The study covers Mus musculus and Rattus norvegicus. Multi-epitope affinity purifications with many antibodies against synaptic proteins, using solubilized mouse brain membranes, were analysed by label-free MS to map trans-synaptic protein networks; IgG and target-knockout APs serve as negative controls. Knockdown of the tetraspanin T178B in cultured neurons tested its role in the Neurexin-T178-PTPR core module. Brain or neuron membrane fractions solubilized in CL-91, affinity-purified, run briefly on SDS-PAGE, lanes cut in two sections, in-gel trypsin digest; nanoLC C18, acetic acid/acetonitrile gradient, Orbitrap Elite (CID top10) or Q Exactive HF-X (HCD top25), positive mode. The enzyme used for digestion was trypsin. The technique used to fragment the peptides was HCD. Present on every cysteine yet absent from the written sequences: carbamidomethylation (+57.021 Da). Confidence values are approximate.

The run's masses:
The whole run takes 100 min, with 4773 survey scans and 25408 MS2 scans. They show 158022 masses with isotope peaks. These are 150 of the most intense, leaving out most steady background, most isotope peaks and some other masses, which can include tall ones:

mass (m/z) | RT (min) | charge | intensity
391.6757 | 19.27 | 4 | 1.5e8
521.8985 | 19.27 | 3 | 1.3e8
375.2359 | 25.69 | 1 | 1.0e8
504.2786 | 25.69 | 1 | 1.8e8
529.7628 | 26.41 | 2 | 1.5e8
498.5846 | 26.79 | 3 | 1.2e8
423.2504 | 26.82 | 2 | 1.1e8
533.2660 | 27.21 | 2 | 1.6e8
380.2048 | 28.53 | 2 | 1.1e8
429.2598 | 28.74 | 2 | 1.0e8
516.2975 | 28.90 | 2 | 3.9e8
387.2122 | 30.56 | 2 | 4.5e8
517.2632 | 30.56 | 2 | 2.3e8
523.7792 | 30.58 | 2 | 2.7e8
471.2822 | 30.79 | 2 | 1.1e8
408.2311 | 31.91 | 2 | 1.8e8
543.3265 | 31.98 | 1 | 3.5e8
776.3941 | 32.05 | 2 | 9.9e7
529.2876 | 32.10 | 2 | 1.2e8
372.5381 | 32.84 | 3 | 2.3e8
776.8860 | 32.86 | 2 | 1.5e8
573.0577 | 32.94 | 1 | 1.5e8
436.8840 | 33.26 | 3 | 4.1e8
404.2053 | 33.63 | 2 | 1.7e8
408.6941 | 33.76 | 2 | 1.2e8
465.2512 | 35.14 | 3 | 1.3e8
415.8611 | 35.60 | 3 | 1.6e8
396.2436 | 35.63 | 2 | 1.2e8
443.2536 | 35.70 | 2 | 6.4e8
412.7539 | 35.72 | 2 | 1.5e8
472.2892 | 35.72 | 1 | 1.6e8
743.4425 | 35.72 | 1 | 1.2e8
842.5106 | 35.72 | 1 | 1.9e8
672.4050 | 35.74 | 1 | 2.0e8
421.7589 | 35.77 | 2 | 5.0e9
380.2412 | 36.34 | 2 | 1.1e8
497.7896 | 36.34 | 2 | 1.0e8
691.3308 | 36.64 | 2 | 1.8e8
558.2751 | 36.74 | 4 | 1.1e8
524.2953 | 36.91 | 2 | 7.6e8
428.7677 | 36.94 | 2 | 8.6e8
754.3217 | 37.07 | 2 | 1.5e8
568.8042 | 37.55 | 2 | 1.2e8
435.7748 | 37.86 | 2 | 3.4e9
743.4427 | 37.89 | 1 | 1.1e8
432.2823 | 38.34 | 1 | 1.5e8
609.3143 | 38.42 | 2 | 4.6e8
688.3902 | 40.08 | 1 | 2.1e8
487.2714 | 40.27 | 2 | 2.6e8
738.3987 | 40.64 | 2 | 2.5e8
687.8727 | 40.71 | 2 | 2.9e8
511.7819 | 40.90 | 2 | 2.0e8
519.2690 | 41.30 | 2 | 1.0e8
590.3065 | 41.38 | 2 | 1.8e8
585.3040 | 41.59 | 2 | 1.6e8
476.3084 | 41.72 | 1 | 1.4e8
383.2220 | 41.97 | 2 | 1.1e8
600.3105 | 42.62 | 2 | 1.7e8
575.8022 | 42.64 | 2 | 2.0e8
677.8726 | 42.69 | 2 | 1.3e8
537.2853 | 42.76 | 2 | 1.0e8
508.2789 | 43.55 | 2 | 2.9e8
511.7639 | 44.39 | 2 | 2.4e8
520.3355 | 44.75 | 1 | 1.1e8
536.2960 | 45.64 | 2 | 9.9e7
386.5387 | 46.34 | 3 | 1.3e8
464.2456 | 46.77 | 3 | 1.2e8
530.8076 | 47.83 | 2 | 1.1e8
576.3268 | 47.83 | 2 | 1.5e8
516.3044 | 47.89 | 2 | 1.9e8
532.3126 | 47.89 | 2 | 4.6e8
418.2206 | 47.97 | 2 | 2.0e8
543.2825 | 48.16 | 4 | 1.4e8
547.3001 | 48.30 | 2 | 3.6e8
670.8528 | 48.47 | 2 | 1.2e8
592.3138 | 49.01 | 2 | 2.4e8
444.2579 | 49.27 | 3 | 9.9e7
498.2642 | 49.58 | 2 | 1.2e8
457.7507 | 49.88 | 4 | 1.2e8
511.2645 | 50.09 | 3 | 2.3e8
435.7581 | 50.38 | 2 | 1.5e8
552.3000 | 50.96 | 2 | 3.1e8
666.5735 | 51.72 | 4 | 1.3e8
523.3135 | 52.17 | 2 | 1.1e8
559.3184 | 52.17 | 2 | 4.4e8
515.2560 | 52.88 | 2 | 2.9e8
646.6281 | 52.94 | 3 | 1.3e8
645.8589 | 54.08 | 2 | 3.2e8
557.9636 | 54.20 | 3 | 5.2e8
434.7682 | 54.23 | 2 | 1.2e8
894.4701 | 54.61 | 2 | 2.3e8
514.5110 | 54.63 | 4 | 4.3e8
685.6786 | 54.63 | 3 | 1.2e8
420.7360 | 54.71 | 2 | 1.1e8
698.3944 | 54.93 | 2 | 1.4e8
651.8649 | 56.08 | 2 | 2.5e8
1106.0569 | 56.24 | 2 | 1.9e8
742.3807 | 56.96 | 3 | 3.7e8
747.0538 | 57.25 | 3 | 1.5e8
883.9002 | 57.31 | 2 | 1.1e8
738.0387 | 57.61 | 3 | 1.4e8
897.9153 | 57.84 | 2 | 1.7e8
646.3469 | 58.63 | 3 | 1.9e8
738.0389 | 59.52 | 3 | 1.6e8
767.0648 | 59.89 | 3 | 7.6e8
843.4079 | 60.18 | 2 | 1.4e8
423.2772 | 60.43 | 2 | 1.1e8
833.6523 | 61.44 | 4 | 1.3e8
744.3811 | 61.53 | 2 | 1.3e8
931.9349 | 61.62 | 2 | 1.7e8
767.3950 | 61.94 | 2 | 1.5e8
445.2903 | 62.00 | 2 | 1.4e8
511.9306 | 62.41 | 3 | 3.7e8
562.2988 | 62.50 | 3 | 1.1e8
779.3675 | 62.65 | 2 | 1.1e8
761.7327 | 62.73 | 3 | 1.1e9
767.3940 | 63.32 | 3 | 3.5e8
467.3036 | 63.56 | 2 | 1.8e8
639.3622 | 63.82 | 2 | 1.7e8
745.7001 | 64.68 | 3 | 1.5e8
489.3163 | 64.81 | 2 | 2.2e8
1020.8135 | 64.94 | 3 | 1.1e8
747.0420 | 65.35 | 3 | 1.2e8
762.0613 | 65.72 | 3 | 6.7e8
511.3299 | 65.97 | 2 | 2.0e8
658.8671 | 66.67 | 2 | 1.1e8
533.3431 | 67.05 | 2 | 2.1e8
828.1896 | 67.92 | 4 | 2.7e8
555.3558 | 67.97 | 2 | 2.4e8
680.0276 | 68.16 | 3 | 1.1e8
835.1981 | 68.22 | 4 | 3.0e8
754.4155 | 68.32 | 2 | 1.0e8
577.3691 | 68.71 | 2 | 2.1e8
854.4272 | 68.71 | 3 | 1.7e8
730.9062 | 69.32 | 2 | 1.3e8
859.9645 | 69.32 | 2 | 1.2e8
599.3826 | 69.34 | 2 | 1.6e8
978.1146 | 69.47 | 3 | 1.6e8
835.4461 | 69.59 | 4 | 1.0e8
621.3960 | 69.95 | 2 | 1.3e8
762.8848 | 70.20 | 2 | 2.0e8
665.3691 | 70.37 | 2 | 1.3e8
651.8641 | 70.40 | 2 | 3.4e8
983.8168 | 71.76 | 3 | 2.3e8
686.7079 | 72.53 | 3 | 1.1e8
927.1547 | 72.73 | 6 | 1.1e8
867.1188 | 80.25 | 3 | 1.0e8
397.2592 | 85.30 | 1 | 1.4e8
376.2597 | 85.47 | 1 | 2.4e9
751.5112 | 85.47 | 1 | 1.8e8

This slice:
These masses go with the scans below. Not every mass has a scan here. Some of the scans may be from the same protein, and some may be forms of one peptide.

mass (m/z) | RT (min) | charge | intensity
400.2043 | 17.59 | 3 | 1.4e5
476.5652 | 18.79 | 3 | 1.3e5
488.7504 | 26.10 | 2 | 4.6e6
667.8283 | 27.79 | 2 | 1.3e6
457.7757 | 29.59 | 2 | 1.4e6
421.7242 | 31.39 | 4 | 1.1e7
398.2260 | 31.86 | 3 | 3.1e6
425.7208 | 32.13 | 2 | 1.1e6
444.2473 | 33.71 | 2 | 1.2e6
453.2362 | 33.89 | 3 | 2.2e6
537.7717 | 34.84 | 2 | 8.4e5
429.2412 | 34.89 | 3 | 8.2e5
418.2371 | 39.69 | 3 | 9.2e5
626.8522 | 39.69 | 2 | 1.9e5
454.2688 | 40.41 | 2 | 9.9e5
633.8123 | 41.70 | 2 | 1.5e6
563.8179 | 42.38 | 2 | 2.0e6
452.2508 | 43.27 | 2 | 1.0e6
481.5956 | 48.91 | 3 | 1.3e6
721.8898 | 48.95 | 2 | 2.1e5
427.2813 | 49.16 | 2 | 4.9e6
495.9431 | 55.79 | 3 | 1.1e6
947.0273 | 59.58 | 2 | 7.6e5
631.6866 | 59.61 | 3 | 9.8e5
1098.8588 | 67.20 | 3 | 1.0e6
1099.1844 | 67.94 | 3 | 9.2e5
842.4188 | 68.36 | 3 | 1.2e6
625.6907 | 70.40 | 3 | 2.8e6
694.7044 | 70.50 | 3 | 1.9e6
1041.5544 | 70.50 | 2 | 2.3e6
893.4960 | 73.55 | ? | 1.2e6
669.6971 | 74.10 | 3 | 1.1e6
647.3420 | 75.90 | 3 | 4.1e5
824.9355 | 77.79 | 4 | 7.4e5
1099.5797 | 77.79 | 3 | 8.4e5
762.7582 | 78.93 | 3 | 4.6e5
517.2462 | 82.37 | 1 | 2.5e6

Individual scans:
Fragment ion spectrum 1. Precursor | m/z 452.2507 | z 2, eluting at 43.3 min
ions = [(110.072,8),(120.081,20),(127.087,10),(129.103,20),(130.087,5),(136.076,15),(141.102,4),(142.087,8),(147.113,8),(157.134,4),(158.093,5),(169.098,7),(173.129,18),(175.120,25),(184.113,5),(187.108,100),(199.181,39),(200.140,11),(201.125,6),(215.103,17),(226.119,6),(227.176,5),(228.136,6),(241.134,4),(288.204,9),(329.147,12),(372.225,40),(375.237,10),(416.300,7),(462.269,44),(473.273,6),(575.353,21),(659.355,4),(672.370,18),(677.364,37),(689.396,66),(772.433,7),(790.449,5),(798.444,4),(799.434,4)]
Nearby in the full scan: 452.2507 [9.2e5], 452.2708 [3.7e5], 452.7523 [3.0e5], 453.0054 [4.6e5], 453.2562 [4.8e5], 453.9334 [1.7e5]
Match: DVNLSSLR - very high, 99%
Source protein: Disco interacting protein 2 homolog C (Dip2c, E9PWR4, Mus musculus)
Fragment matches: 158.09 -> y1-NH3, 173.13 -> int LS-CO, 175.12 -> y1, 187.11 -> a2, 200.14 -> int NL-CO, 201.13 -> int LS, 215.10 -> b2, 228.14 -> int NL, 288.20 -> y2, 329.15 -> b3, 375.24 -> y3, 462.27 -> y4, 575.35 -> y5, 672.37 -> y6-NH3, 689.40 -> y6
Likely co-fragmented peptide: LIGFTPGAK/2 at m/z 452.27, with 147.11 -> y1, 227.18 -> b2, 372.23 -> y4, 473.27 -> y5, 677.36 -> y7, 790.45 -> y8

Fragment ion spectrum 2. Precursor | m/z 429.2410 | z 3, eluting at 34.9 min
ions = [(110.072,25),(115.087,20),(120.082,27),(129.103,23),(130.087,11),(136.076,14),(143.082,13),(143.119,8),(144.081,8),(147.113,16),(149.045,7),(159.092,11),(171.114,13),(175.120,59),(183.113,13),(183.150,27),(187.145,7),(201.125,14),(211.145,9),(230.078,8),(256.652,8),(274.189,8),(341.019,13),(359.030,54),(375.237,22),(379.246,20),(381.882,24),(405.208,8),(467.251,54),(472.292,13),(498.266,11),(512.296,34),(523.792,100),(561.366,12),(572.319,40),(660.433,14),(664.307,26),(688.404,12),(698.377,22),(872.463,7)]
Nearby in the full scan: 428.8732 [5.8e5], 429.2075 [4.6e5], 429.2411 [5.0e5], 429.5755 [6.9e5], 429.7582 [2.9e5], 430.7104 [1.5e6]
Match: AAPLLRPGGYDR - high, 90%
Source protein: Spectrin beta chain (Sptbn4, Q8VIE5, Mus musculus)
Fragment matches: 115.09 -> a2, 136.08 -> imm(Y), 143.08 -> b2, 175.12 -> y1, 381.88 -> y10^3+, 467.25 -> y8^2+, 523.79 -> y9^2+, 572.32 -> y10^2+, 664.31 -> y6

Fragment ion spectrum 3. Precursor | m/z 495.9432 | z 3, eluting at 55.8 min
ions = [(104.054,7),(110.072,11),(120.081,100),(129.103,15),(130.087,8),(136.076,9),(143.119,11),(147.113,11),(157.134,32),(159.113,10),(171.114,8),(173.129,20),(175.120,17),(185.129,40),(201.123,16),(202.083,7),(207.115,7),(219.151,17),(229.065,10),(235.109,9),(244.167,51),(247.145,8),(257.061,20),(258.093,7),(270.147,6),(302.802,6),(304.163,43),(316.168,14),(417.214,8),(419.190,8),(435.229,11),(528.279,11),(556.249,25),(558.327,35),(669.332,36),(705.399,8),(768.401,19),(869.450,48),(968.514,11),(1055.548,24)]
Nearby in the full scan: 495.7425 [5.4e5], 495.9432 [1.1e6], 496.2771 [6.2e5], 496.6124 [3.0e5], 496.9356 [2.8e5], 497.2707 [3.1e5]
Match: IAVFSVTVLHDER - very high, 99%
Source protein: Disco interacting protein 2 homolog C (Dip2c, E9PWR4, Mus musculus)
Fragment matches: 110.07 -> imm(H), 120.08 -> imm(F), 143.12 -> int AV-CO, 157.13 -> a2, 171.11 -> int AV, 173.13 -> int VT-CO, 175.12 -> y1, 185.13 -> b2, 201.12 -> int VT, 207.12 -> int FS-CO, 219.15 -> int VF-CO, 235.11 -> int FS, 247.15 -> int VF, 304.16 -> y2, 419.19 -> y3, 435.23 -> y7^2+, 528.28 -> y9^2+, 556.25 -> y4, 669.33 -> y5, 768.40 -> y6, 869.45 -> y7, 968.51 -> y8, 1055.55 -> y9

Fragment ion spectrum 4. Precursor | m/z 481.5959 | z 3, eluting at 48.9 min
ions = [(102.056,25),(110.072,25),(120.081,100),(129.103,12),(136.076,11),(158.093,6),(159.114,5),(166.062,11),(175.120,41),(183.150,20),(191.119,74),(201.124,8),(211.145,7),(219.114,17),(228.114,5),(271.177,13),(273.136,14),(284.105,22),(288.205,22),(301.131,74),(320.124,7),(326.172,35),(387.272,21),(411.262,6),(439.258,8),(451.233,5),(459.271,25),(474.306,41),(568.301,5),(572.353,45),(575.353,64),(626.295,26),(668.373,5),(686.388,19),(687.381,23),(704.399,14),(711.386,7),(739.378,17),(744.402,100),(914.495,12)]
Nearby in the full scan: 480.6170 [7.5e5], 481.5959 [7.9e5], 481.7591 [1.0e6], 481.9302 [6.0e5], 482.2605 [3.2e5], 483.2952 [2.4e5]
Match: YHPIDIETSVIR - very high, 99%
Source protein: Disco interacting protein 2 homolog C (Dip2c, E9PWR4, Mus musculus)
Fragment matches: 102.06 -> imm(E), 110.07 -> imm(H), 136.08 -> imm(Y), 158.09 -> y1-NH3, 175.12 -> y1, 183.15 -> int PI-CO, 211.15 -> int PI, 271.18 -> y2-NH3, 273.14 -> a2, 288.21 -> y2, 301.13 -> b2, 326.17 -> int PID, 387.27 -> y3, 439.26 -> int PIDI, 474.31 -> y4, 568.30 -> int PIDIE, 575.35 -> y5, 626.30 -> b5, 686.39 -> y6-H2O, 704.40 -> y6, 711.39 -> a6, 739.38 -> b6, 914.50 -> y8-H2O
Likely co-fragmented peptide: AFGDLGNLR/2 at m/z 481.76, with 219.11 -> b2, 459.27 -> y4, 572.35 -> y5, 687.38 -> y6, 744.40 -> y7

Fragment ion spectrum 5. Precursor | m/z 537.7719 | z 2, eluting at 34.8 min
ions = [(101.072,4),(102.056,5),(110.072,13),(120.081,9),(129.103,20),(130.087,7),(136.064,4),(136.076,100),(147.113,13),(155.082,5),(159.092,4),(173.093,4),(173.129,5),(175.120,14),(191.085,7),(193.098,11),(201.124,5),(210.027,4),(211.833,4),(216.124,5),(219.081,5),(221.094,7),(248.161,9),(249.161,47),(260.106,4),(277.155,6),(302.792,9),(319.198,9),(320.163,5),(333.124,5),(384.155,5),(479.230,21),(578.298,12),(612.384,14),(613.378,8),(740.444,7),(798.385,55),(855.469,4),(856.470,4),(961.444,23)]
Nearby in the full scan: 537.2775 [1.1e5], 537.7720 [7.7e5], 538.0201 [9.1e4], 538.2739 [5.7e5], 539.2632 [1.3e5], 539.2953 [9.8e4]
Match: IYGYVCATK - very high, 99%
Source protein: Ubiquitin carboxyl-terminal hydrolase CYLD (Cyld, Q66H62, Rattus norvegicus)
Fragment matches: 129.10 -> y1-H2O, 130.09 -> y1-NH3, 136.08 -> imm(Y), 147.11 -> y1, 155.08 -> int AT-H2O, 173.09 -> int AT, 193.10 -> int YG-CO, 221.09 -> int YG, 248.16 -> y2, 249.16 -> a2, 260.11 -> int VC, 277.16 -> b2, 319.20 -> y3, 320.16 -> int GYV, 333.12 -> int CAT, 384.16 -> int YGY, 479.23 -> y4, 578.30 -> y5, 798.39 -> y7, 961.44 -> y8

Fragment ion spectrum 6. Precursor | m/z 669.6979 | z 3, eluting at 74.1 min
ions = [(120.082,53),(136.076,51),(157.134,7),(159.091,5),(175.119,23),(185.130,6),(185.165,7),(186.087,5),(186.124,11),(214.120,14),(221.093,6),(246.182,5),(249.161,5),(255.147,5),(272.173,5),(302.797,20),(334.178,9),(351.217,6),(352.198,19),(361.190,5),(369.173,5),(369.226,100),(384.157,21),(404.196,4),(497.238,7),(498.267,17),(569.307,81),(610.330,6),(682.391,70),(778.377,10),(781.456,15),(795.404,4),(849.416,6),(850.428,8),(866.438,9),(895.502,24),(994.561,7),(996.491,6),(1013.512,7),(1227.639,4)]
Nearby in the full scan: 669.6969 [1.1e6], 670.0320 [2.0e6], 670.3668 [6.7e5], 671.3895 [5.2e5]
Match: YGYLLANAFVNVLAEPPR - very high, 99%
Source protein: Neuronal cell adhesion molecule (Nrcam, P97686, Rattus norvegicus)
Fragment matches: 120.08 -> imm(F), 136.08 -> imm(Y), 157.13 -> int LA-CO, 175.12 -> y1, 185.13 -> int LA, 186.09 -> int AN, 186.12 -> int VN-CO, 214.12 -> int VN, 221.09 -> b2, 255.15 -> y2-NH3, 272.17 -> y2, 334.18 -> int GYL, 351.22 -> y3-H2O, 352.20 -> y3-NH3, 361.19 -> int FVN, 369.23 -> y3, 384.16 -> b3, 404.20 -> int ANAF, 497.24 -> b4, 498.27 -> y4, 569.31 -> y5, 610.33 -> b5, 682.39 -> y6, 778.38 -> b7-NH3, 781.46 -> y7, 795.40 -> b7, 849.42 -> b8-NH3, 866.44 -> b8, 895.50 -> y8, 994.56 -> y9, 996.49 -> b9-NH3, 1013.51 -> b9

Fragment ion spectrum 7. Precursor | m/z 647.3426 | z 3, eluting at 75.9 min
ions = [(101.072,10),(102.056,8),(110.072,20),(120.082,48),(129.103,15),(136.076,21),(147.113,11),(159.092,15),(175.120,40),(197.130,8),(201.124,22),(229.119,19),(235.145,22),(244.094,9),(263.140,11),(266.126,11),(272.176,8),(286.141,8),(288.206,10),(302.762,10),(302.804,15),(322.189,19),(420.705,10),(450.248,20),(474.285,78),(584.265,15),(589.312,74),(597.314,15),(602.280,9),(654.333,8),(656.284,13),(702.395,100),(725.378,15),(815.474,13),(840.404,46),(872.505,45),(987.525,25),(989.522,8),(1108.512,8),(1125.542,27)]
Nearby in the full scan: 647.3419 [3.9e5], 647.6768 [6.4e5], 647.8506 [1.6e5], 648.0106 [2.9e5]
Match: ALHQFGADLDGLLDWLR - very high, 99%
Source protein: Spectrin beta chain (Sptbn4, Q8VIE5, Mus musculus)
Fragment matches: 101.07 -> imm(Q), 110.07 -> imm(H), 120.08 -> imm(F), 159.09 -> imm(W), 175.12 -> y1, 201.12 -> int DL-CO, 229.12 -> int DL, 244.09 -> int GAD, 266.13 -> int HQ, 286.14 -> int LDG, 288.21 -> y2, 322.19 -> b3, 420.71 -> b8^2+, 450.25 -> b4, 474.29 -> y3, 589.31 -> y4, 597.31 -> b5, 654.33 -> b6, 702.40 -> y5, 725.38 -> b7, 815.47 -> y6, 840.40 -> b8, 872.51 -> y7, 987.53 -> y8, 1108.51 -> b11-NH3, 1125.54 -> b11

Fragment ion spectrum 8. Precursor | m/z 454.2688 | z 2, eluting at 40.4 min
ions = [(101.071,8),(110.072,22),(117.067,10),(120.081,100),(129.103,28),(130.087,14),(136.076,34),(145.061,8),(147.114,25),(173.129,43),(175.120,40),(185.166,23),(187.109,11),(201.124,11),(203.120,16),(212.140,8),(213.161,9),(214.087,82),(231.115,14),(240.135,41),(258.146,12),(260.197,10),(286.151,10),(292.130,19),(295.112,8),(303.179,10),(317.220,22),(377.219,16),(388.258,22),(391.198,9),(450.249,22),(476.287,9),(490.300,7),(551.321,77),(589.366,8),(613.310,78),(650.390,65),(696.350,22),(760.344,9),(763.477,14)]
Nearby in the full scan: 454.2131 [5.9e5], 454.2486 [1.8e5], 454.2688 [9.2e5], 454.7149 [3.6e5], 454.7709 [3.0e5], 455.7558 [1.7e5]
Match: GSLVYAGIK - very high, 99%
Source protein: GATOR2 complex protein MIOS (Mios, Q8VE19, Mus musculus)
Fragment matches: 117.07 -> a2, 129.10 -> y1-H2O, 130.09 -> y1-NH3, 136.08 -> imm(Y), 145.06 -> b2, 147.11 -> y1, 240.14 -> b3-H2O, 258.15 -> b3, 260.20 -> y2, 292.13 -> int YAG, 317.22 -> y3, 388.26 -> y4, 391.20 -> int VYAG, 551.32 -> y5, 650.39 -> y6, 763.48 -> y7

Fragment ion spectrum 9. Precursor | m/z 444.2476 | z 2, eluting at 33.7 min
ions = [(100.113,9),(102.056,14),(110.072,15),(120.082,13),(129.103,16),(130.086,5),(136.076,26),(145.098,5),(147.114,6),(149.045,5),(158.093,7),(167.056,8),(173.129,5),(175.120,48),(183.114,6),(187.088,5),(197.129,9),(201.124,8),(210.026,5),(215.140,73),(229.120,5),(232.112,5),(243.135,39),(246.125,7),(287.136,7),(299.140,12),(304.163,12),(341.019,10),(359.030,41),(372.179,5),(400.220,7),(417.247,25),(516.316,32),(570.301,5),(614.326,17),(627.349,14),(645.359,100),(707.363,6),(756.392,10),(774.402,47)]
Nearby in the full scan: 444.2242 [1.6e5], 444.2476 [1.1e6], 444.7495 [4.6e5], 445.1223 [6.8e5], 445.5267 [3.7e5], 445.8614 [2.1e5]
Match: LEEVLER - very high, 98%
Source protein: Spectrin beta chain (Sptbn4, Q8VIE5, Mus musculus) (or a close relative)
Fragment matches: 102.06 -> imm(E), 158.09 -> y1-NH3, 175.12 -> y1, 201.12 -> int EV-CO, 215.14 -> a2, 229.12 -> int EV, 243.14 -> b2, 287.14 -> y2-NH3, 304.16 -> y2, 372.18 -> b3, 400.22 -> y3-NH3, 417.25 -> y3, 516.32 -> y4, 627.35 -> y5-H2O, 645.36 -> y5, 756.39 -> y6-H2O, 774.40 -> y6

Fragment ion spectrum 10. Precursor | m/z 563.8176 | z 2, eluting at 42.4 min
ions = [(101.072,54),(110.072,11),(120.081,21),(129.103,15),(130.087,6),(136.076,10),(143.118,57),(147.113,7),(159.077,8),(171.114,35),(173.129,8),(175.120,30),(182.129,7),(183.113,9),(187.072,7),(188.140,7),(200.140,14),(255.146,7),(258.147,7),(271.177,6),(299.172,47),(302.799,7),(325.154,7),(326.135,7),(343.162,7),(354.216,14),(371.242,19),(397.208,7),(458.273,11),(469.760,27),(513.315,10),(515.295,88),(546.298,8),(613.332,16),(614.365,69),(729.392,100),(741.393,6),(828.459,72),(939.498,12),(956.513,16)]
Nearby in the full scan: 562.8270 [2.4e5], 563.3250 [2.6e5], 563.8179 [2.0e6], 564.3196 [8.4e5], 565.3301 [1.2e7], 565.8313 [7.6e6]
Match: GLQVDVGSPVR - very high, 99%
Source protein: Ubiquitin carboxyl-terminal hydrolase CYLD (Cyld, Q66H62, Rattus norvegicus)
Fragment matches: 101.07 -> imm(Q), 143.12 -> a2, 171.11 -> b2, 175.12 -> y1, 271.18 -> a3, 299.17 -> b3, 343.16 -> int QVD, 354.22 -> y3-NH3, 371.24 -> y3, 458.27 -> y4, 469.76 -> y9-H2O^2+, 515.30 -> y5, 614.37 -> y6, 729.39 -> y7, 828.46 -> y8, 939.50 -> y9-NH3, 956.51 -> y9

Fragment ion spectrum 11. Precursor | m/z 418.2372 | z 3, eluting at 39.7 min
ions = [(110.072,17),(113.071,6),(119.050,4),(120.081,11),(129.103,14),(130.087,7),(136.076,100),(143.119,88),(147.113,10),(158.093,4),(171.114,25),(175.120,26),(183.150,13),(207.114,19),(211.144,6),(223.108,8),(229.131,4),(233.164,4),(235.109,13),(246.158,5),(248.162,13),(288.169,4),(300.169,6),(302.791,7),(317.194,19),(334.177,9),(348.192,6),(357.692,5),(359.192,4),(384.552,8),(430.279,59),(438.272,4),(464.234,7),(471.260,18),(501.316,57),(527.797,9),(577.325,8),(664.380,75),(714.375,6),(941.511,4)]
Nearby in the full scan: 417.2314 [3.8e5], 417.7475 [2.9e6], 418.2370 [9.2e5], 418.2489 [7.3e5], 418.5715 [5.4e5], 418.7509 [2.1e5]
Match: TPLGGIHLSETK - very high, 99%
Source protein: Disco interacting protein 2 homolog C (Dip2c, E9PWR4, Mus musculus)
Fragment matches: 110.07 -> imm(H), 129.10 -> y1-H2O, 130.09 -> y1-NH3, 147.11 -> y1, 171.11 -> a2, 248.16 -> y2, 357.69 -> y6^2+, 359.19 -> y3-H2O, 384.55 -> y11^3+, 464.23 -> y4, 471.26 -> y9^2+, 527.80 -> y10^2+, 577.33 -> y5, 714.38 -> y6, 941.51 -> y9
Likely co-fragmented peptide: GIYALAAR/2 at m/z 417.75, with 175.12 -> y1, 246.16 -> y2, 317.19 -> y3, 334.18 -> b3, 430.28 -> y4, 501.32 -> y5, 664.38 -> y6

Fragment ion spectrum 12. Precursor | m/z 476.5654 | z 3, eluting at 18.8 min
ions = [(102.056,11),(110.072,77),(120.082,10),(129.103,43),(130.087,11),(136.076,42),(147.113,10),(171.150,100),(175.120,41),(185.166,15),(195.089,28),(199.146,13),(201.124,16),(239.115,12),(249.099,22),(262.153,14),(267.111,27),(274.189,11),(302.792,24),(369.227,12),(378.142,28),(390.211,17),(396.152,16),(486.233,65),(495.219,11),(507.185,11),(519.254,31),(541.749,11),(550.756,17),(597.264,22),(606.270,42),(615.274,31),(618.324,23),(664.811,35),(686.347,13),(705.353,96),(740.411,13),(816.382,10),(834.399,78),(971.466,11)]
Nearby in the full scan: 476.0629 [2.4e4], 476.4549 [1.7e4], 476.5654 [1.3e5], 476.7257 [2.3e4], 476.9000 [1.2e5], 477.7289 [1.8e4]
Match: VVEEHESVEQSR - very high, 99%
Source protein: Ubiquitin carboxyl-terminal hydrolase 32 (Usp32, F8VPZ3, Mus musculus)
Fragment matches: 102.06 -> imm(E), 110.07 -> imm(H), 171.15 -> a2, 175.12 -> y1, 199.15 -> b2, 239.12 -> int EH-CO, 249.10 -> int EH-H2O, 262.15 -> y2, 267.11 -> int EH, 378.14 -> int EEH-H2O, 390.21 -> y3, 396.15 -> int EEH, 486.23 -> y8^2+, 495.22 -> int VEEH, 519.25 -> y4, 541.75 -> y9-H2O^2+, 550.76 -> y9^2+, 606.27 -> y10-H2O^2+, 615.27 -> y10^2+, 618.32 -> y5, 664.81 -> y11^2+, 705.35 -> y6, 816.38 -> y7-H2O, 834.40 -> y7, 971.47 -> y8

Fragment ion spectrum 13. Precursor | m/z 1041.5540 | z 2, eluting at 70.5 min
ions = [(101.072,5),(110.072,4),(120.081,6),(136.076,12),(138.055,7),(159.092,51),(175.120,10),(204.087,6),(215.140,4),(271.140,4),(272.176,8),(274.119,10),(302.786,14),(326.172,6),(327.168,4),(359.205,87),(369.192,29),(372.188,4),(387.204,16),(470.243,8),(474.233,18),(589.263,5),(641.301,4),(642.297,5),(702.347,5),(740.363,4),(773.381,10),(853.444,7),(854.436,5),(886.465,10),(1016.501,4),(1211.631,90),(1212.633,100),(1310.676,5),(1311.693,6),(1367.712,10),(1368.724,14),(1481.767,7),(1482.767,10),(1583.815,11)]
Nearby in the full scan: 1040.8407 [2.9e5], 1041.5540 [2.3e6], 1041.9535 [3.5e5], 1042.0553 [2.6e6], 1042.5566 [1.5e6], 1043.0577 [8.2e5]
Match: ISWLTNGVPVEIALDDPSR - very high, 99%
Source protein: Neuronal cell adhesion molecule (Nrcam, P97686, Rattus norvegicus)
Fragment matches: 159.09 -> imm(W), 175.12 -> y1, 215.14 -> int LT, 271.14 -> int NGV, 274.12 -> int SW, 326.17 -> int PVE, 359.21 -> y3, 369.19 -> b3-H2O, 372.19 -> int TNGV, 387.20 -> b3, 474.23 -> y4, 589.26 -> y5, 702.35 -> y6, 773.38 -> y7, 854.44 -> b8-NH3, 886.47 -> y8, 1211.63 -> y11, 1212.63 -> y11 13C, 1367.71 -> y13, 1368.72 -> y13 13C, 1481.77 -> y14, 1482.77 -> y14 13C

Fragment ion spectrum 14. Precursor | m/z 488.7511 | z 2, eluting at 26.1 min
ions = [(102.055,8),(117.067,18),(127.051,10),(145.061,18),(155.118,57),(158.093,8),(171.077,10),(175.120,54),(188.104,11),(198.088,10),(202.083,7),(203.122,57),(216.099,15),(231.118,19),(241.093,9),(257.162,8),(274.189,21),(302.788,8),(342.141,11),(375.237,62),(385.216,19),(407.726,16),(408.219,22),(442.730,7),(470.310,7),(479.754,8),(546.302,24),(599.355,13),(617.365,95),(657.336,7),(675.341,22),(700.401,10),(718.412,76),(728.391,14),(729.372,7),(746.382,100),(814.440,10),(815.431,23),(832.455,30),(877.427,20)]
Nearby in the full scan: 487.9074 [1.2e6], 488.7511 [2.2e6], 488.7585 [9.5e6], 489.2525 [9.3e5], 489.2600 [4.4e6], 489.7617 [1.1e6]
Match: VMAENSIGR - very high, 99%
Source protein: Neuronal cell adhesion molecule (Nrcam, P97686, Rattus norvegicus)
Fragment matches: 102.06 -> imm(E), 158.09 -> y1-NH3, 175.12 -> y1, 203.12 -> a2, 231.12 -> b2, 546.30 -> y5, 657.34 -> y6-H2O, 675.34 -> y6, 746.38 -> y7, 877.43 -> y8
Likely co-fragmented peptide: GSNTELTVR/2 at m/z 488.76, with 145.06 -> b2, 274.19 -> y2, 375.24 -> y3, 617.37 -> y5, 718.41 -> y6, 832.46 -> y7

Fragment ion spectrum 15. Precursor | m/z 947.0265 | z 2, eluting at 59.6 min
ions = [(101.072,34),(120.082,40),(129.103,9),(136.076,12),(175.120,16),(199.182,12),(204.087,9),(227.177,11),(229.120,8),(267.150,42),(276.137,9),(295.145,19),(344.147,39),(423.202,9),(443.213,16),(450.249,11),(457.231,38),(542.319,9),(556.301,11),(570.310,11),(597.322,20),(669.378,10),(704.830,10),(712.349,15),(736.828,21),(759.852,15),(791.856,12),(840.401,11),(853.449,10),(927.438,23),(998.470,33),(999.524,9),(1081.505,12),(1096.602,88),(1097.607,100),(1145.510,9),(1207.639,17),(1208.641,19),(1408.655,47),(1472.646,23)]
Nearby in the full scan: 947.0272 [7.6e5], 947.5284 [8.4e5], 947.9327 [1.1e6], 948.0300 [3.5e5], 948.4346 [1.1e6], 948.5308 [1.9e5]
Match: LLDDLVQPPTITQQSPK - high, 90%
Source protein: Neuronal cell adhesion molecule (Nrcam, P97686, Rattus norvegicus)
Fragment matches: 101.07 -> imm(Q), 129.10 -> y1-H2O, 199.18 -> a2, 227.18 -> b2, 344.15 -> int LDD, 443.21 -> int DDLV, 457.23 -> b4, 542.32 -> a5, 570.31 -> b5, 669.38 -> b6, 1096.60 -> y10, 1097.61 -> y10 13C, 1207.64 -> y11-NH3, 1208.64 -> y11-NH3 13C
Likely co-fragmented peptide: FFQPTEM[Oxidation]ASQDFFQR/2 at m/z 947.93, with 175.12 -> y1, 295.15 -> b2, 423.20 -> b3, 450.25 -> y3, 840.40 -> y6, 927.44 -> y7, 998.47 -> y8, 1145.51 -> y9, 1472.65 -> y12

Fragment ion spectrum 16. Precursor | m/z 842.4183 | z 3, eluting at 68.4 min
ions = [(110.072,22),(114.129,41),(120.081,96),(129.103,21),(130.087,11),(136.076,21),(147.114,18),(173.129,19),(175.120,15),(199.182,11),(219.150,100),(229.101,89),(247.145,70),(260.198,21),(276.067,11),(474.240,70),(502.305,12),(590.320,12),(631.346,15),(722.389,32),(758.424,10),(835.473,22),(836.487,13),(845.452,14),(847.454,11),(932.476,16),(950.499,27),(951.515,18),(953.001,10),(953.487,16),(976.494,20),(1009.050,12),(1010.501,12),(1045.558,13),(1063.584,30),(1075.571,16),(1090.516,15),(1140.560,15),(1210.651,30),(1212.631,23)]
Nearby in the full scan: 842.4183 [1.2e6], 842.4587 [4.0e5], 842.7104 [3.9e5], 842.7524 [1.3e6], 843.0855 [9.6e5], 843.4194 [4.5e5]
Match: FVVCDSELSLYHVESAVNSELK - very high, 99%
Source protein: GATOR2 complex protein MIOS (Mios, Q8VE19, Mus musculus)
Fragment matches: 110.07 -> imm(H), 120.08 -> imm(F), 129.10 -> y1-H2O, 130.09 -> y1-NH3, 136.08 -> imm(Y), 147.11 -> y1, 219.15 -> a2, 247.15 -> b2, 260.20 -> y2, 276.07 -> int CD, 590.32 -> y5, 847.45 -> y8, 953.00 -> y17^2+, 976.49 -> y9, 1010.50 -> y18^2+, 1075.57 -> y10, 1090.52 -> y19^2+, 1212.63 -> y11

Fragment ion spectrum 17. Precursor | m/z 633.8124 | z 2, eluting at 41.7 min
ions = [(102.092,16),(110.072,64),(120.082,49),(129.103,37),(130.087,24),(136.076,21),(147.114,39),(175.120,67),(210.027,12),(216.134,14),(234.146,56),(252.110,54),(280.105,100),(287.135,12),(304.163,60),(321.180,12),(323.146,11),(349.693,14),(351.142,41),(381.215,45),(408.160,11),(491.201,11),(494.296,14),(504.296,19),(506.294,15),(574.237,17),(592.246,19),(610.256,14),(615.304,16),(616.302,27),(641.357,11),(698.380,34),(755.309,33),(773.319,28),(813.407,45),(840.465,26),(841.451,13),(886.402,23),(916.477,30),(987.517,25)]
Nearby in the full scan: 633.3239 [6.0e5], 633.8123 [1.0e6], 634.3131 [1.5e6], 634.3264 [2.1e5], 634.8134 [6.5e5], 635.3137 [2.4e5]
Match: [Formyl]-GGHAGTTYIFSK - high, 85%
Source protein: Neurexin-1-beta (Nrxn1, P0DI97, Mus musculus)
Fragment matches: 110.07 -> imm(H), 120.08 -> imm(F), 129.10 -> y1-H2O, 130.09 -> y1-NH3, 136.08 -> imm(Y), 147.11 -> y1, 216.13 -> y2-H2O, 234.15 -> y2, 252.11 -> a3, 280.11 -> b3, 323.15 -> a4, 351.14 -> b4, 381.22 -> y3, 408.16 -> b5, 491.20 -> b6-H2O, 494.30 -> y4, 592.25 -> b7-H2O, 610.26 -> b7, 755.31 -> b8-H2O, 773.32 -> b8, 841.45 -> y7-H2O, 886.40 -> b9, 916.48 -> y8, 987.52 -> y9

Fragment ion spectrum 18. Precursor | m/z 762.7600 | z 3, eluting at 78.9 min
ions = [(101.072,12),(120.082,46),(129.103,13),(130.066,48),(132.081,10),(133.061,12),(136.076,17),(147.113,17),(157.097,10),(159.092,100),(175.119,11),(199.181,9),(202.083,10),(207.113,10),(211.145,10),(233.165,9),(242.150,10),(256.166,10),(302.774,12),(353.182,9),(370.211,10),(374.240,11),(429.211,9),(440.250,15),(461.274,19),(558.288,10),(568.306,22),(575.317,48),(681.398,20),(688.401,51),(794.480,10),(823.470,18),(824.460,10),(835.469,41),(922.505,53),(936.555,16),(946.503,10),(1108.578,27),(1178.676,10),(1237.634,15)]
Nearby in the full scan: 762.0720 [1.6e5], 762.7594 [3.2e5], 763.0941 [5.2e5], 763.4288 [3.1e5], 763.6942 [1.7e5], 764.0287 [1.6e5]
Match: VGVPTIQQLLEWSFINSNLK - very high, 99%
Source protein: Ubiquitin carboxyl-terminal hydrolase CYLD (Cyld, Q66H62, Rattus norvegicus)
Fragment matches: 101.07 -> imm(Q), 120.08 -> imm(F), 129.10 -> a2, 147.11 -> y1, 157.10 -> b2, 159.09 -> imm(W), 202.08 -> int NS, 242.15 -> int IQ, 256.17 -> b3, 370.21 -> int IQQ, 374.24 -> y3, 429.21 -> int LEW, 440.25 -> int PTIQ, 461.27 -> y4, 558.29 -> y5-NH3, 575.32 -> y5, 681.40 -> int PTIQQL, 688.40 -> y6, 823.47 -> b8, 835.47 -> y7, 922.51 -> y8, 936.56 -> b9, 1108.58 -> y9, 1178.68 -> b11, 1237.63 -> y10

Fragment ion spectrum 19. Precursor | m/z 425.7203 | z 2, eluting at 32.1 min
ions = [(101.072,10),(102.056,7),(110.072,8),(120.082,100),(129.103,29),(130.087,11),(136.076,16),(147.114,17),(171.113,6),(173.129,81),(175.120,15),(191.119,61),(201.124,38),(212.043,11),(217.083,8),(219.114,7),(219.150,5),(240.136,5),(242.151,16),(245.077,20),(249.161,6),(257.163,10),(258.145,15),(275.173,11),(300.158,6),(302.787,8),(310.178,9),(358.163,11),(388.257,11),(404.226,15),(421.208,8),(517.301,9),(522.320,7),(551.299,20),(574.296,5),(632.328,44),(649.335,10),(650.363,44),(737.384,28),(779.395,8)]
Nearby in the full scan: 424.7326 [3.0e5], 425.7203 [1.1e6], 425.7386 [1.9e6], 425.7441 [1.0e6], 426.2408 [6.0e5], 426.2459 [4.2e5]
Match: AFDELQK - very high, 99%
Source protein: Cytoskeleton-associated protein 4 (Ckap4, D3ZH41, Rattus norvegicus)
Fragment matches: 101.07 -> imm(Q), 102.06 -> imm(E), 120.08 -> imm(F), 129.10 -> y1-H2O, 130.09 -> y1-NH3, 147.11 -> y1, 191.12 -> a2, 219.11 -> b2, 257.16 -> y2-H2O, 258.15 -> y2-NH3, 275.17 -> y2, 358.16 -> int DEL, 388.26 -> y3, 517.30 -> y4, 632.33 -> y5, 779.40 -> y6

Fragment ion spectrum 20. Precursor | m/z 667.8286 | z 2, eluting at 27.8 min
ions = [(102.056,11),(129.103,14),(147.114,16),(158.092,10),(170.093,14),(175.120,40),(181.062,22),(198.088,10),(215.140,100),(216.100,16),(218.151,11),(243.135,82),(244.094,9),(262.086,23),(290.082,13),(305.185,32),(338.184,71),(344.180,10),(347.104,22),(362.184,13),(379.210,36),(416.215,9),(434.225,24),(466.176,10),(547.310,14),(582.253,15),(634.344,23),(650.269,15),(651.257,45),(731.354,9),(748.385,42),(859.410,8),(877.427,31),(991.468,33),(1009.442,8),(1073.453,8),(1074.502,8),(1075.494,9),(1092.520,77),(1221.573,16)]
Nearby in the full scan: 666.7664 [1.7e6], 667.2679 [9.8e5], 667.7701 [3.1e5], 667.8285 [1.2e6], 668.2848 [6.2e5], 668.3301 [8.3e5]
Match: IETNENSLESAK - very high, 99%
Source protein: Cytoskeleton-associated protein 4 (Ckap4, D3ZH41, Rattus norvegicus)
Fragment matches: 102.06 -> imm(E), 129.10 -> y1-H2O, 147.11 -> y1, 198.09 -> int TN-H2O, 215.14 -> a2, 216.10 -> int TN, 218.15 -> y2, 243.14 -> b2, 244.09 -> int NE, 305.19 -> y3, 344.18 -> b3, 416.22 -> y4-H2O, 434.23 -> y4, 547.31 -> y5, 634.34 -> y6, 731.35 -> y7-NH3, 748.39 -> y7, 859.41 -> y8-H2O, 877.43 -> y8, 991.47 -> y9, 1074.50 -> y10-H2O, 1075.49 -> y10-NH3, 1092.52 -> y10, 1221.57 -> y11

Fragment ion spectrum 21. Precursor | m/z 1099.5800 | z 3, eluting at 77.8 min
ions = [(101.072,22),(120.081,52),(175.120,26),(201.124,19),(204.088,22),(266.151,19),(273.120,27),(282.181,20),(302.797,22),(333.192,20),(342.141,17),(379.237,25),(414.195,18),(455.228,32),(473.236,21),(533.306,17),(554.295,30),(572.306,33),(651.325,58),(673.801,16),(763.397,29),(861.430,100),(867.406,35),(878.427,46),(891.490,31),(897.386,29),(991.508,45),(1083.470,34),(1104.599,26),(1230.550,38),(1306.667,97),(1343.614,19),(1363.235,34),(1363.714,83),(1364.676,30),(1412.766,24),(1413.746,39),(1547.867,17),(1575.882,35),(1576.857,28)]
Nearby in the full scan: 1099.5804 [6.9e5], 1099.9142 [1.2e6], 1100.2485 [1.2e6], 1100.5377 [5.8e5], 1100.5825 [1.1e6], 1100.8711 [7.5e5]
Match: SGQSLVLPCRPPIGLPPAIIFWMDNSFQR - high, 90%
Source protein: Neuronal cell adhesion molecule (Nrcam, P97686, Rattus norvegicus)
Fragment matches: 101.07 -> imm(Q), 120.08 -> imm(F), 175.12 -> y1, 201.12 -> int SL, 266.15 -> int PPA, 273.12 -> b3, 282.18 -> int PAI, 342.14 -> b4-H2O, 379.24 -> int LPPA, 414.20 -> int PCR, 455.23 -> b5-H2O, 473.24 -> b5, 554.30 -> b6-H2O, 572.31 -> b6, 651.33 -> y5, 861.43 -> y14^2+, 897.39 -> y7, 1083.47 -> y8, 1230.55 -> y9, 1306.67 -> y22^2+, 1343.61 -> y10, 1363.24 -> y23^2+, 1412.77 -> y24^2+, 1575.88 -> b15, 1576.86 -> y27^2+
Likely co-fragmented peptide: YPVPEESQEGTFVGNVAQDFLLDTESLSAR/3 at m/z 1100.20, with 333.19 -> y3, 533.31 -> y5, 763.40 -> y7, 878.43 -> y8, 991.51 -> y9, 1104.60 -> y10

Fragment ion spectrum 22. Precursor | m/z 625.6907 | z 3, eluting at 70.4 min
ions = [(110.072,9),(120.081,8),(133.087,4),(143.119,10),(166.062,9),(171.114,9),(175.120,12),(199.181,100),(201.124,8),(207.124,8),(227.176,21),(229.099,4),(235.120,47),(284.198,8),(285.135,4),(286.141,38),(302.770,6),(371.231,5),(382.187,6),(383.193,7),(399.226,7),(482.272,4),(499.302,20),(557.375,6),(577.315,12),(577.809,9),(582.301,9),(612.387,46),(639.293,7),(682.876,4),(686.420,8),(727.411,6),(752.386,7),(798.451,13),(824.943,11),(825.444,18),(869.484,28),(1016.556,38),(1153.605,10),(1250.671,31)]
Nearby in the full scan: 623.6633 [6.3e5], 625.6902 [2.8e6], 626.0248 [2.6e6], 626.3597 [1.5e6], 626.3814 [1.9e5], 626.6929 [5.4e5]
Match: LIGLDIPHFAADLPLNR - very high, 99%
Source protein: Receptor-type tyrosine-protein phosphatase O (Ptpro, E9Q612, Mus musculus)
Fragment matches: 110.07 -> imm(H), 120.08 -> imm(F), 143.12 -> int IG-CO, 171.11 -> int IG, 175.12 -> y1, 199.18 -> a2, 207.12 -> int PH-CO, 227.18 -> b2, 235.12 -> int PH, 284.20 -> b3, 285.14 -> int HF, 286.14 -> int GLD, 382.19 -> int PHF, 399.23 -> int IGLD, 482.27 -> y4-NH3, 499.30 -> y4, 577.32 -> y10^2+, 612.39 -> y5, 639.29 -> int PHFAAD, 727.41 -> y6, 798.45 -> y7, 824.94 -> y15^2+, 825.44 -> y15^2+ 13C, 869.48 -> y8, 1016.56 -> y9, 1153.61 -> y10, 1250.67 -> y11

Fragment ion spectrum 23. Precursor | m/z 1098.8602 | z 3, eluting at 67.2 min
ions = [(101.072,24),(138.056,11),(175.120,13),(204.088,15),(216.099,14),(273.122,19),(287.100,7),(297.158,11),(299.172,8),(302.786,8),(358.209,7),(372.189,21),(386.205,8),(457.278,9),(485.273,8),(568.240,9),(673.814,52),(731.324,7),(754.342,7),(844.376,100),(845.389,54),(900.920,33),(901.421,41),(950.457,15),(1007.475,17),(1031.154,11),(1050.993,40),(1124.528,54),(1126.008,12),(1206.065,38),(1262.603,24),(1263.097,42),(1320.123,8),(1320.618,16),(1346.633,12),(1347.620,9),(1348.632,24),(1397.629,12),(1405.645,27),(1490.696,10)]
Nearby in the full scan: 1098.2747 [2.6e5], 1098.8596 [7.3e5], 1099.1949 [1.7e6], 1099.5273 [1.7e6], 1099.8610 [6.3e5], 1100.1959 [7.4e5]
Match: VSQGLNGDLYFSNVLPEDTREDYICYAR - very high, 99%
Source protein: Neuronal cell adhesion molecule (Nrcam, P97686, Rattus norvegicus)
Fragment matches: 101.07 -> imm(Q), 175.12 -> y1, 216.10 -> int SQ, 273.12 -> int SQG, 287.10 -> int NGD, 297.16 -> b3-H2O, 299.17 -> int QGL, 372.19 -> b4, 386.21 -> int SQGL, 457.28 -> a5, 485.27 -> b5, 673.81 -> y10^2+, 731.32 -> y11^2+, 754.34 -> b8-NH3, 844.38 -> y13^2+, 845.39 -> y6, 900.92 -> y14^2+, 901.42 -> y14^2+ 13C, 950.46 -> y15^2+, 1007.48 -> y16^2+, 1050.99 -> y17^2+, 1124.53 -> y18^2+, 1206.07 -> y19^2+, 1262.60 -> y20^2+, 1263.10 -> y20^2+ 13C, 1320.12 -> y21^2+, 1320.62 -> y21^2+ 13C, 1346.63 -> y10, 1348.63 -> y22^2+, 1405.65 -> y23^2+, 1490.70 -> y25^2+

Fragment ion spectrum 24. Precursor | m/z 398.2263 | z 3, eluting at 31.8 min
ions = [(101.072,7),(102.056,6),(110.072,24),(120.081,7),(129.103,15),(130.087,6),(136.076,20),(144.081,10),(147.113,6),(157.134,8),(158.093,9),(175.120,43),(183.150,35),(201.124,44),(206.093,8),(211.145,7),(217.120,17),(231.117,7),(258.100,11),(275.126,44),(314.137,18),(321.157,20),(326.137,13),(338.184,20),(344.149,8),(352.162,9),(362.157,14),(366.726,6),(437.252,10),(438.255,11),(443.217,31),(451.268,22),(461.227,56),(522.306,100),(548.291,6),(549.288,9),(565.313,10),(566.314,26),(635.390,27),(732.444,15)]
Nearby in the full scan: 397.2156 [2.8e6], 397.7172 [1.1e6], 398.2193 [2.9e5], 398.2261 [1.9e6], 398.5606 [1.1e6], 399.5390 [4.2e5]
Match: HHSVPIAIYR - very high, 99%
Source protein: Neurexin-1-beta (Nrxn1, P0DI97, Mus musculus)
Fragment matches: 110.07 -> imm(H), 136.08 -> imm(Y), 158.09 -> y1-NH3, 175.12 -> y1, 183.15 -> int PI-CO, 211.15 -> int PI, 231.12 -> b4^2+, 275.13 -> b2, 321.16 -> y2-NH3, 338.18 -> y2, 344.15 -> b3-H2O, 362.16 -> b3, 366.73 -> y6^2+, 443.22 -> b4-H2O, 451.27 -> y3, 461.23 -> b4, 522.31 -> y4, 635.39 -> y5, 732.44 -> y6

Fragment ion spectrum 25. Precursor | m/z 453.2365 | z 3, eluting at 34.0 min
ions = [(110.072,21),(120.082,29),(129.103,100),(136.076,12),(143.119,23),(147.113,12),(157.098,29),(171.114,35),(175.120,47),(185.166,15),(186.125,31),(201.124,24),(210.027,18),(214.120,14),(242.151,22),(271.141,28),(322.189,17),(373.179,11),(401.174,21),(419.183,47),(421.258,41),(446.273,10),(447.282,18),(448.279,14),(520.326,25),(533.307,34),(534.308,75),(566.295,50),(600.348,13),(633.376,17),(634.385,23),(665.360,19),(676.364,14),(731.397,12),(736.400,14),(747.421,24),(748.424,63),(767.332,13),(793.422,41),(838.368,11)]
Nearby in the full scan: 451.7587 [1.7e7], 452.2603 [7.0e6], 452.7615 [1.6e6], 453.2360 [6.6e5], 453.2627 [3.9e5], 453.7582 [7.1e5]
Match: VGAHGSEEAVVFR - high, 90%
Source protein: Cytoskeleton-associated protein 4 (Ckap4, D3ZH41, Rattus norvegicus)
Fragment matches: 110.07 -> imm(H), 120.08 -> imm(F), 129.10 -> a2, 157.10 -> b2, 175.12 -> y1, 322.19 -> y2, 421.26 -> y3, 520.33 -> y4, 767.33 -> b8, 838.37 -> b9
Likely co-fragmented peptide: LGAVGGTGFK/2 at m/z 453.76, with 147.11 -> y1, 171.11 -> b2, 242.15 -> b3, 566.30 -> y6, 665.36 -> y7, 736.40 -> y8, 793.42 -> y9

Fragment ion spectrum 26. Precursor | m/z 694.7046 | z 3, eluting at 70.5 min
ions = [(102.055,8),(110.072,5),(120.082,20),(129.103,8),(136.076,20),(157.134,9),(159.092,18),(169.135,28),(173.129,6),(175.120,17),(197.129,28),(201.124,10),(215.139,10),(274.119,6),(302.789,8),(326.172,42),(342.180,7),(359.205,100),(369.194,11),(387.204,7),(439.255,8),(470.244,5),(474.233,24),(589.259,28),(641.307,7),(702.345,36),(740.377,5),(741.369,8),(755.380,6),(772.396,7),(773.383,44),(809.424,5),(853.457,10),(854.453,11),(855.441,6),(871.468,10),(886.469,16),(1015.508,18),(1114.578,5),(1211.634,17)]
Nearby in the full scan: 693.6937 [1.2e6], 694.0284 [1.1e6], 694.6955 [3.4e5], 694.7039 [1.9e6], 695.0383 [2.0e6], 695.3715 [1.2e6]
The same neutral mass as scan 13, at another charge and at about the same time. The peaks in common include scan 13's y1, y3, y4, y5, y6, y7, y8 and y11.
Match: ISWLTNGVPVEIALDDPSR - very high, 99%
Source protein: Neuronal cell adhesion molecule (Nrcam, P97686, Rattus norvegicus)
Fragment matches: 102.06 -> imm(E), 159.09 -> imm(W), 169.14 -> int VP-CO, 173.13 -> a2, 175.12 -> y1, 197.13 -> int VP, 201.12 -> b2, 215.14 -> int LT, 274.12 -> int SW, 326.17 -> int PVE, 342.18 -> y3-NH3, 359.21 -> y3, 369.19 -> b3-H2O, 387.20 -> b3, 439.26 -> int PVEI, 474.23 -> y4, 589.26 -> y5, 702.35 -> y6, 755.38 -> b7-NH3, 772.40 -> b7, 773.38 -> y7, 853.46 -> b8-H2O, 854.45 -> b8-NH3, 871.47 -> b8, 886.47 -> y8, 1015.51 -> y9, 1114.58 -> y10, 1211.63 -> y11

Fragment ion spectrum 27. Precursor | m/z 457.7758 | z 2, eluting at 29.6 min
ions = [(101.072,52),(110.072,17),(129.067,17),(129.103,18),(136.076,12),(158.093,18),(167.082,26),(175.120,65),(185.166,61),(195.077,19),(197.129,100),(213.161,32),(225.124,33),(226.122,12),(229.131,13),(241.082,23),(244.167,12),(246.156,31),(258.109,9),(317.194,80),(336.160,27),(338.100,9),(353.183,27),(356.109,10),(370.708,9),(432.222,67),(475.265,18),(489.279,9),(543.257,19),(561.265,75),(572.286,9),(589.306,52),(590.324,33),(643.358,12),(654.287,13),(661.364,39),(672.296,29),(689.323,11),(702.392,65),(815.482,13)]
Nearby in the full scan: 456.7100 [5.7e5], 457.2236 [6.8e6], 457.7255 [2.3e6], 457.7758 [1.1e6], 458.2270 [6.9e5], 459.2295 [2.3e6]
Match: VLLNSAAAR - very high, 99%
Source protein: Potassium voltage-gated channel subfamily KQT member 5 (Kcnq5, Q9JK45, Mus musculus)
Fragment matches: 158.09 -> y1-NH3, 175.12 -> y1, 185.17 -> a2, 213.16 -> b2, 229.13 -> y2-NH3, 246.16 -> y2, 317.19 -> y3, 475.27 -> y5, 572.29 -> y6-NH3, 589.31 -> y6, 702.39 -> y7, 815.48 -> y8

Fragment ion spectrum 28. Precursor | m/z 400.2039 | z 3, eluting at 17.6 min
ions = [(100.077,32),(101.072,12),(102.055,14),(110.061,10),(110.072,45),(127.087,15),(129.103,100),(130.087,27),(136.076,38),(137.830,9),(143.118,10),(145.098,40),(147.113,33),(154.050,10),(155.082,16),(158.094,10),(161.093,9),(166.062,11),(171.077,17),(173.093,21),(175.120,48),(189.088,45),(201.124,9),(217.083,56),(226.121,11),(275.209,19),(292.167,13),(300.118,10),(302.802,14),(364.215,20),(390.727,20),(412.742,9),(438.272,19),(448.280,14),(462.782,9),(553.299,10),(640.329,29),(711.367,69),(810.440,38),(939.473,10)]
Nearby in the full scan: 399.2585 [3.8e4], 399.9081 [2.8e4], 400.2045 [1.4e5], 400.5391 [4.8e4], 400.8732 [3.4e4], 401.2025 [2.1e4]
Match: ATSEVASDYKK - very high, 99%
Source protein: Spectrin beta chain (Sptbn4, Q8VIE5, Mus musculus)
Fragment matches: 102.06 -> imm(E), 129.10 -> y1-H2O, 130.09 -> y1-NH3, 136.08 -> imm(Y), 145.10 -> a2, 147.11 -> y1, 155.08 -> b2-H2O, 173.09 -> b2, 275.21 -> y2, 438.27 -> y3, 553.30 -> y4, 640.33 -> y5, 711.37 -> y6, 810.44 -> y7, 939.47 -> y8

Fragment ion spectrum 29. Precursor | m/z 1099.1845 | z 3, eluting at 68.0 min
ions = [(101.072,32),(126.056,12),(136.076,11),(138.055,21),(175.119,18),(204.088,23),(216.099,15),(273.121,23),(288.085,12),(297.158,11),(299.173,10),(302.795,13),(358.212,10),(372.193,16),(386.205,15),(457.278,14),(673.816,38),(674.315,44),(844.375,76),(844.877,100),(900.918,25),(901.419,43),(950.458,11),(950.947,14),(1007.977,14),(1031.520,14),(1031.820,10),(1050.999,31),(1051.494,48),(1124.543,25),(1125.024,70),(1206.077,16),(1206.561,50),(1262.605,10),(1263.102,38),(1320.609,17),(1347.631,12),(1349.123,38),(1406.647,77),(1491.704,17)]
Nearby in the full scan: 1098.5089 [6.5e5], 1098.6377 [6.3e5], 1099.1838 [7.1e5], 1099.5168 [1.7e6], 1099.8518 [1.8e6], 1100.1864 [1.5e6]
Against scan 23, the neutral mass is about 0.97 Da heavier. Shared peaks include that scan's b4, y1, y10^2+, y13^2+, y14^2+ and y15^2+. Moved by the same mass, divided by the ion's charge: that scan's y16^2+ to 1007.98, y17^2+ to 1051.49, y18^2+ to 1125.02, y19^2+ to 1206.56, y20^2+ to 1263.10.
Match: VSQGLNGDLYFSN[Deamidated]VLPEDTREDYICYAR - moderate, 65%
Source protein: Neuronal cell adhesion molecule (Nrcam, P97686, Rattus norvegicus), if the peptide is right
Fragment matches: 101.07 -> imm(Q), 136.08 -> imm(Y), 175.12 -> y1, 216.10 -> int SQ, 273.12 -> int SQG, 297.16 -> b3-H2O, 299.17 -> int QGL, 372.19 -> b4, 386.21 -> int SQGL, 673.82 -> y10^2+, 674.32 -> y10^2+ 13C, 844.38 -> y13^2+, 844.88 -> y13^2+ 13C, 900.92 -> y14^2+, 901.42 -> y14^2+ 13C, 950.46 -> y15^2+, 1007.98 -> y16^2+, 1051.49 -> y17^2+, 1125.02 -> y18^2+, 1206.56 -> y19^2+, 1263.10 -> y20^2+, 1320.61 -> y21^2+, 1349.12 -> y22^2+

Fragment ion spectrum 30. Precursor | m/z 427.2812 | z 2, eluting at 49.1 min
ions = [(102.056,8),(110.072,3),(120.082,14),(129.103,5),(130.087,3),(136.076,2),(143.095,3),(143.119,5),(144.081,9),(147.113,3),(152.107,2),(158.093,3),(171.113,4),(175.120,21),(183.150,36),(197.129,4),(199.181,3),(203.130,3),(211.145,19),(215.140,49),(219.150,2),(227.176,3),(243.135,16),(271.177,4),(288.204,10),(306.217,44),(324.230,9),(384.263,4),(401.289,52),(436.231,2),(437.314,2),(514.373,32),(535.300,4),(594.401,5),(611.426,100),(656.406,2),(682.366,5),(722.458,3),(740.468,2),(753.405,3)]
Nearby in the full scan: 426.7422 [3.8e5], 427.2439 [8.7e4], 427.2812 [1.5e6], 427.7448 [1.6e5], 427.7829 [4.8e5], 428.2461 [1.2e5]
Match: LEPIILR - very high, 98%
Source protein: Neuronal cell adhesion molecule (Nrcam, P97686, Rattus norvegicus)
Fragment matches: 102.06 -> imm(E), 158.09 -> y1-NH3, 175.12 -> y1, 183.15 -> int PI-CO, 199.18 -> int II-CO, 211.15 -> int PI, 215.14 -> a2, 227.18 -> int II, 243.14 -> b2, 271.18 -> y2-NH3, 288.20 -> y2, 306.22 -> y5^2+, 324.23 -> int PII, 384.26 -> y3-NH3, 401.29 -> y3, 437.31 -> int PIIL, 514.37 -> y4, 594.40 -> y5-NH3, 611.43 -> y5, 722.46 -> y6-H2O, 740.47 -> y6
Likely co-fragmented peptide: VAFVNFR/2 at m/z 426.74, with 171.11 -> b2, 436.23 -> y3, 535.30 -> y4, 682.37 -> y5, 753.41 -> y6

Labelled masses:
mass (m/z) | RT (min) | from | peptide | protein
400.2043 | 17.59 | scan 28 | ATSEVASDYKK | Sptbn4
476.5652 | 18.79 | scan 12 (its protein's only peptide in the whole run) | VVEEHESVEQSR | Usp32 (rests on one peptide)
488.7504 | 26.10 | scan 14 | VMAENSIGR | Nrcam
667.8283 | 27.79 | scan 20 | IETNENSLESAK | Ckap4
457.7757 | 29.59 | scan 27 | VLLNSAAAR | Kcnq5
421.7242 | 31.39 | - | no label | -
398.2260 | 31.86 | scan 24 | HHSVPIAIYR | Nrxn1
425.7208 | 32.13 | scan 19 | AFDELQK | Ckap4
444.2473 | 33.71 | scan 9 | LEEVLER | Sptbn4 (or a close relative)
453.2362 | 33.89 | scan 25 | VGAHGSEEAVVFR | Ckap4
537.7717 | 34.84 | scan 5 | IYGYVCATK | Cyld
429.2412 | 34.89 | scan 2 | AAPLLRPGGYDR | Sptbn4
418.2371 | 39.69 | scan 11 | TPLGGIHLSETK | Dip2c
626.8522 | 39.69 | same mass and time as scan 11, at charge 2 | TPLGGIHLSETK | Dip2c
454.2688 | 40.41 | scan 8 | GSLVYAGIK | Mios
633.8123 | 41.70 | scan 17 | [Formyl]-GGHAGTTYIFSK | Nrxn1
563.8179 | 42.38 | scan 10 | GLQVDVGSPVR | Cyld
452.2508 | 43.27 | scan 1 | DVNLSSLR | Dip2c
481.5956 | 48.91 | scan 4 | YHPIDIETSVIR | Dip2c
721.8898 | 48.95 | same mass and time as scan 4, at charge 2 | YHPIDIETSVIR | Dip2c
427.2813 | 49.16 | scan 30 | LEPIILR | Nrcam
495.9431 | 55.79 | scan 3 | IAVFSVTVLHDER | Dip2c
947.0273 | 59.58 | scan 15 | LLDDLVQPPTITQQSPK | Nrcam
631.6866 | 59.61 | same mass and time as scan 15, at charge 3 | LLDDLVQPPTITQQSPK | Nrcam
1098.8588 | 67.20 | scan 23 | VSQGLNGDLYFSNVLPEDTREDYICYAR | Nrcam
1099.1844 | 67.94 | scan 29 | VSQGLNGDLYFSN[Deamidated]VLPEDTREDYICYAR (uncertain) | Nrcam, if the peptide is right
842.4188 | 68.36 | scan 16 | FVVCDSELSLYHVESAVNSELK | Mios
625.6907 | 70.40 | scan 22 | LIGLDIPHFAADLPLNR | Ptpro
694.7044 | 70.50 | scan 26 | ISWLTNGVPVEIALDDPSR | Nrcam
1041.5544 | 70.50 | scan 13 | ISWLTNGVPVEIALDDPSR | Nrcam
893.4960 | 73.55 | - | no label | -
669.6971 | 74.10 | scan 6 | YGYLLANAFVNVLAEPPR | Nrcam
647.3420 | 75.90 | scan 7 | ALHQFGADLDGLLDWLR | Sptbn4
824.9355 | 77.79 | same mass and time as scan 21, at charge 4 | SGQSLVLPCRPPIGLPPAIIFWMDNSFQR | Nrcam
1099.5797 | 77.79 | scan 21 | SGQSLVLPCRPPIGLPPAIIFWMDNSFQR | Nrcam
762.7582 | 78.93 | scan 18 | VGVPTIQQLLEWSFINSNLK | Cyld
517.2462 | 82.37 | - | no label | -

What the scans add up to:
- Scans 1, 3, 4 and 11: 4 peptides of Disco interacting protein 2 homolog C (Dip2c, E9PWR4, Mus musculus). These scans cover residues 608-615, 828-840, 889-900 and 1455-1466 of its 1557 residues.
- Scans 2, 7, 9 and 28: 4 peptides of Spectrin beta chain (Sptbn4, Q8VIE5, Mus musculus). These scans cover residues 770-786, 1567-1573, 2140-2151 and 2477-2487 of its 2561 residues. 1 of the peptides could also come from a close relative.
- Scans 5, 10 and 18: 3 peptides of Ubiquitin carboxyl-terminal hydrolase CYLD (Cyld, Q66H62, Rattus norvegicus). These scans cover residues 122-132, 647-655 and 722-741 of its 953 residues.
- Scans 6, 13, 14, 15, 21, 23, 26 and 30: 7 peptides of Neuronal cell adhesion molecule (Nrcam, P97686, Rattus norvegicus). These scans cover residues 38-54, 152-187, 194-221, 392-410, 438-455 and 721-729 of its 1214 residues. Scan 29 may belong here too.
- Scans 8 and 16: 2 peptides of GATOR2 complex protein MIOS (Mios, Q8VE19, Mus musculus). These scans cover residues 18-39 and 449-457 of its 875 residues.
- Scans 17 and 24: 2 peptides of Neurexin-1-beta (Nrxn1, P0DI97, Mus musculus). These scans cover residues 64-73 and 80-91 of its 468 residues.
- Scans 19, 20 and 25: 3 peptides of Cytoskeleton-associated protein 4 (Ckap4, D3ZH41, Rattus norvegicus). These scans cover residues 362-374, 378-384 and 540-551 of its 575 residues.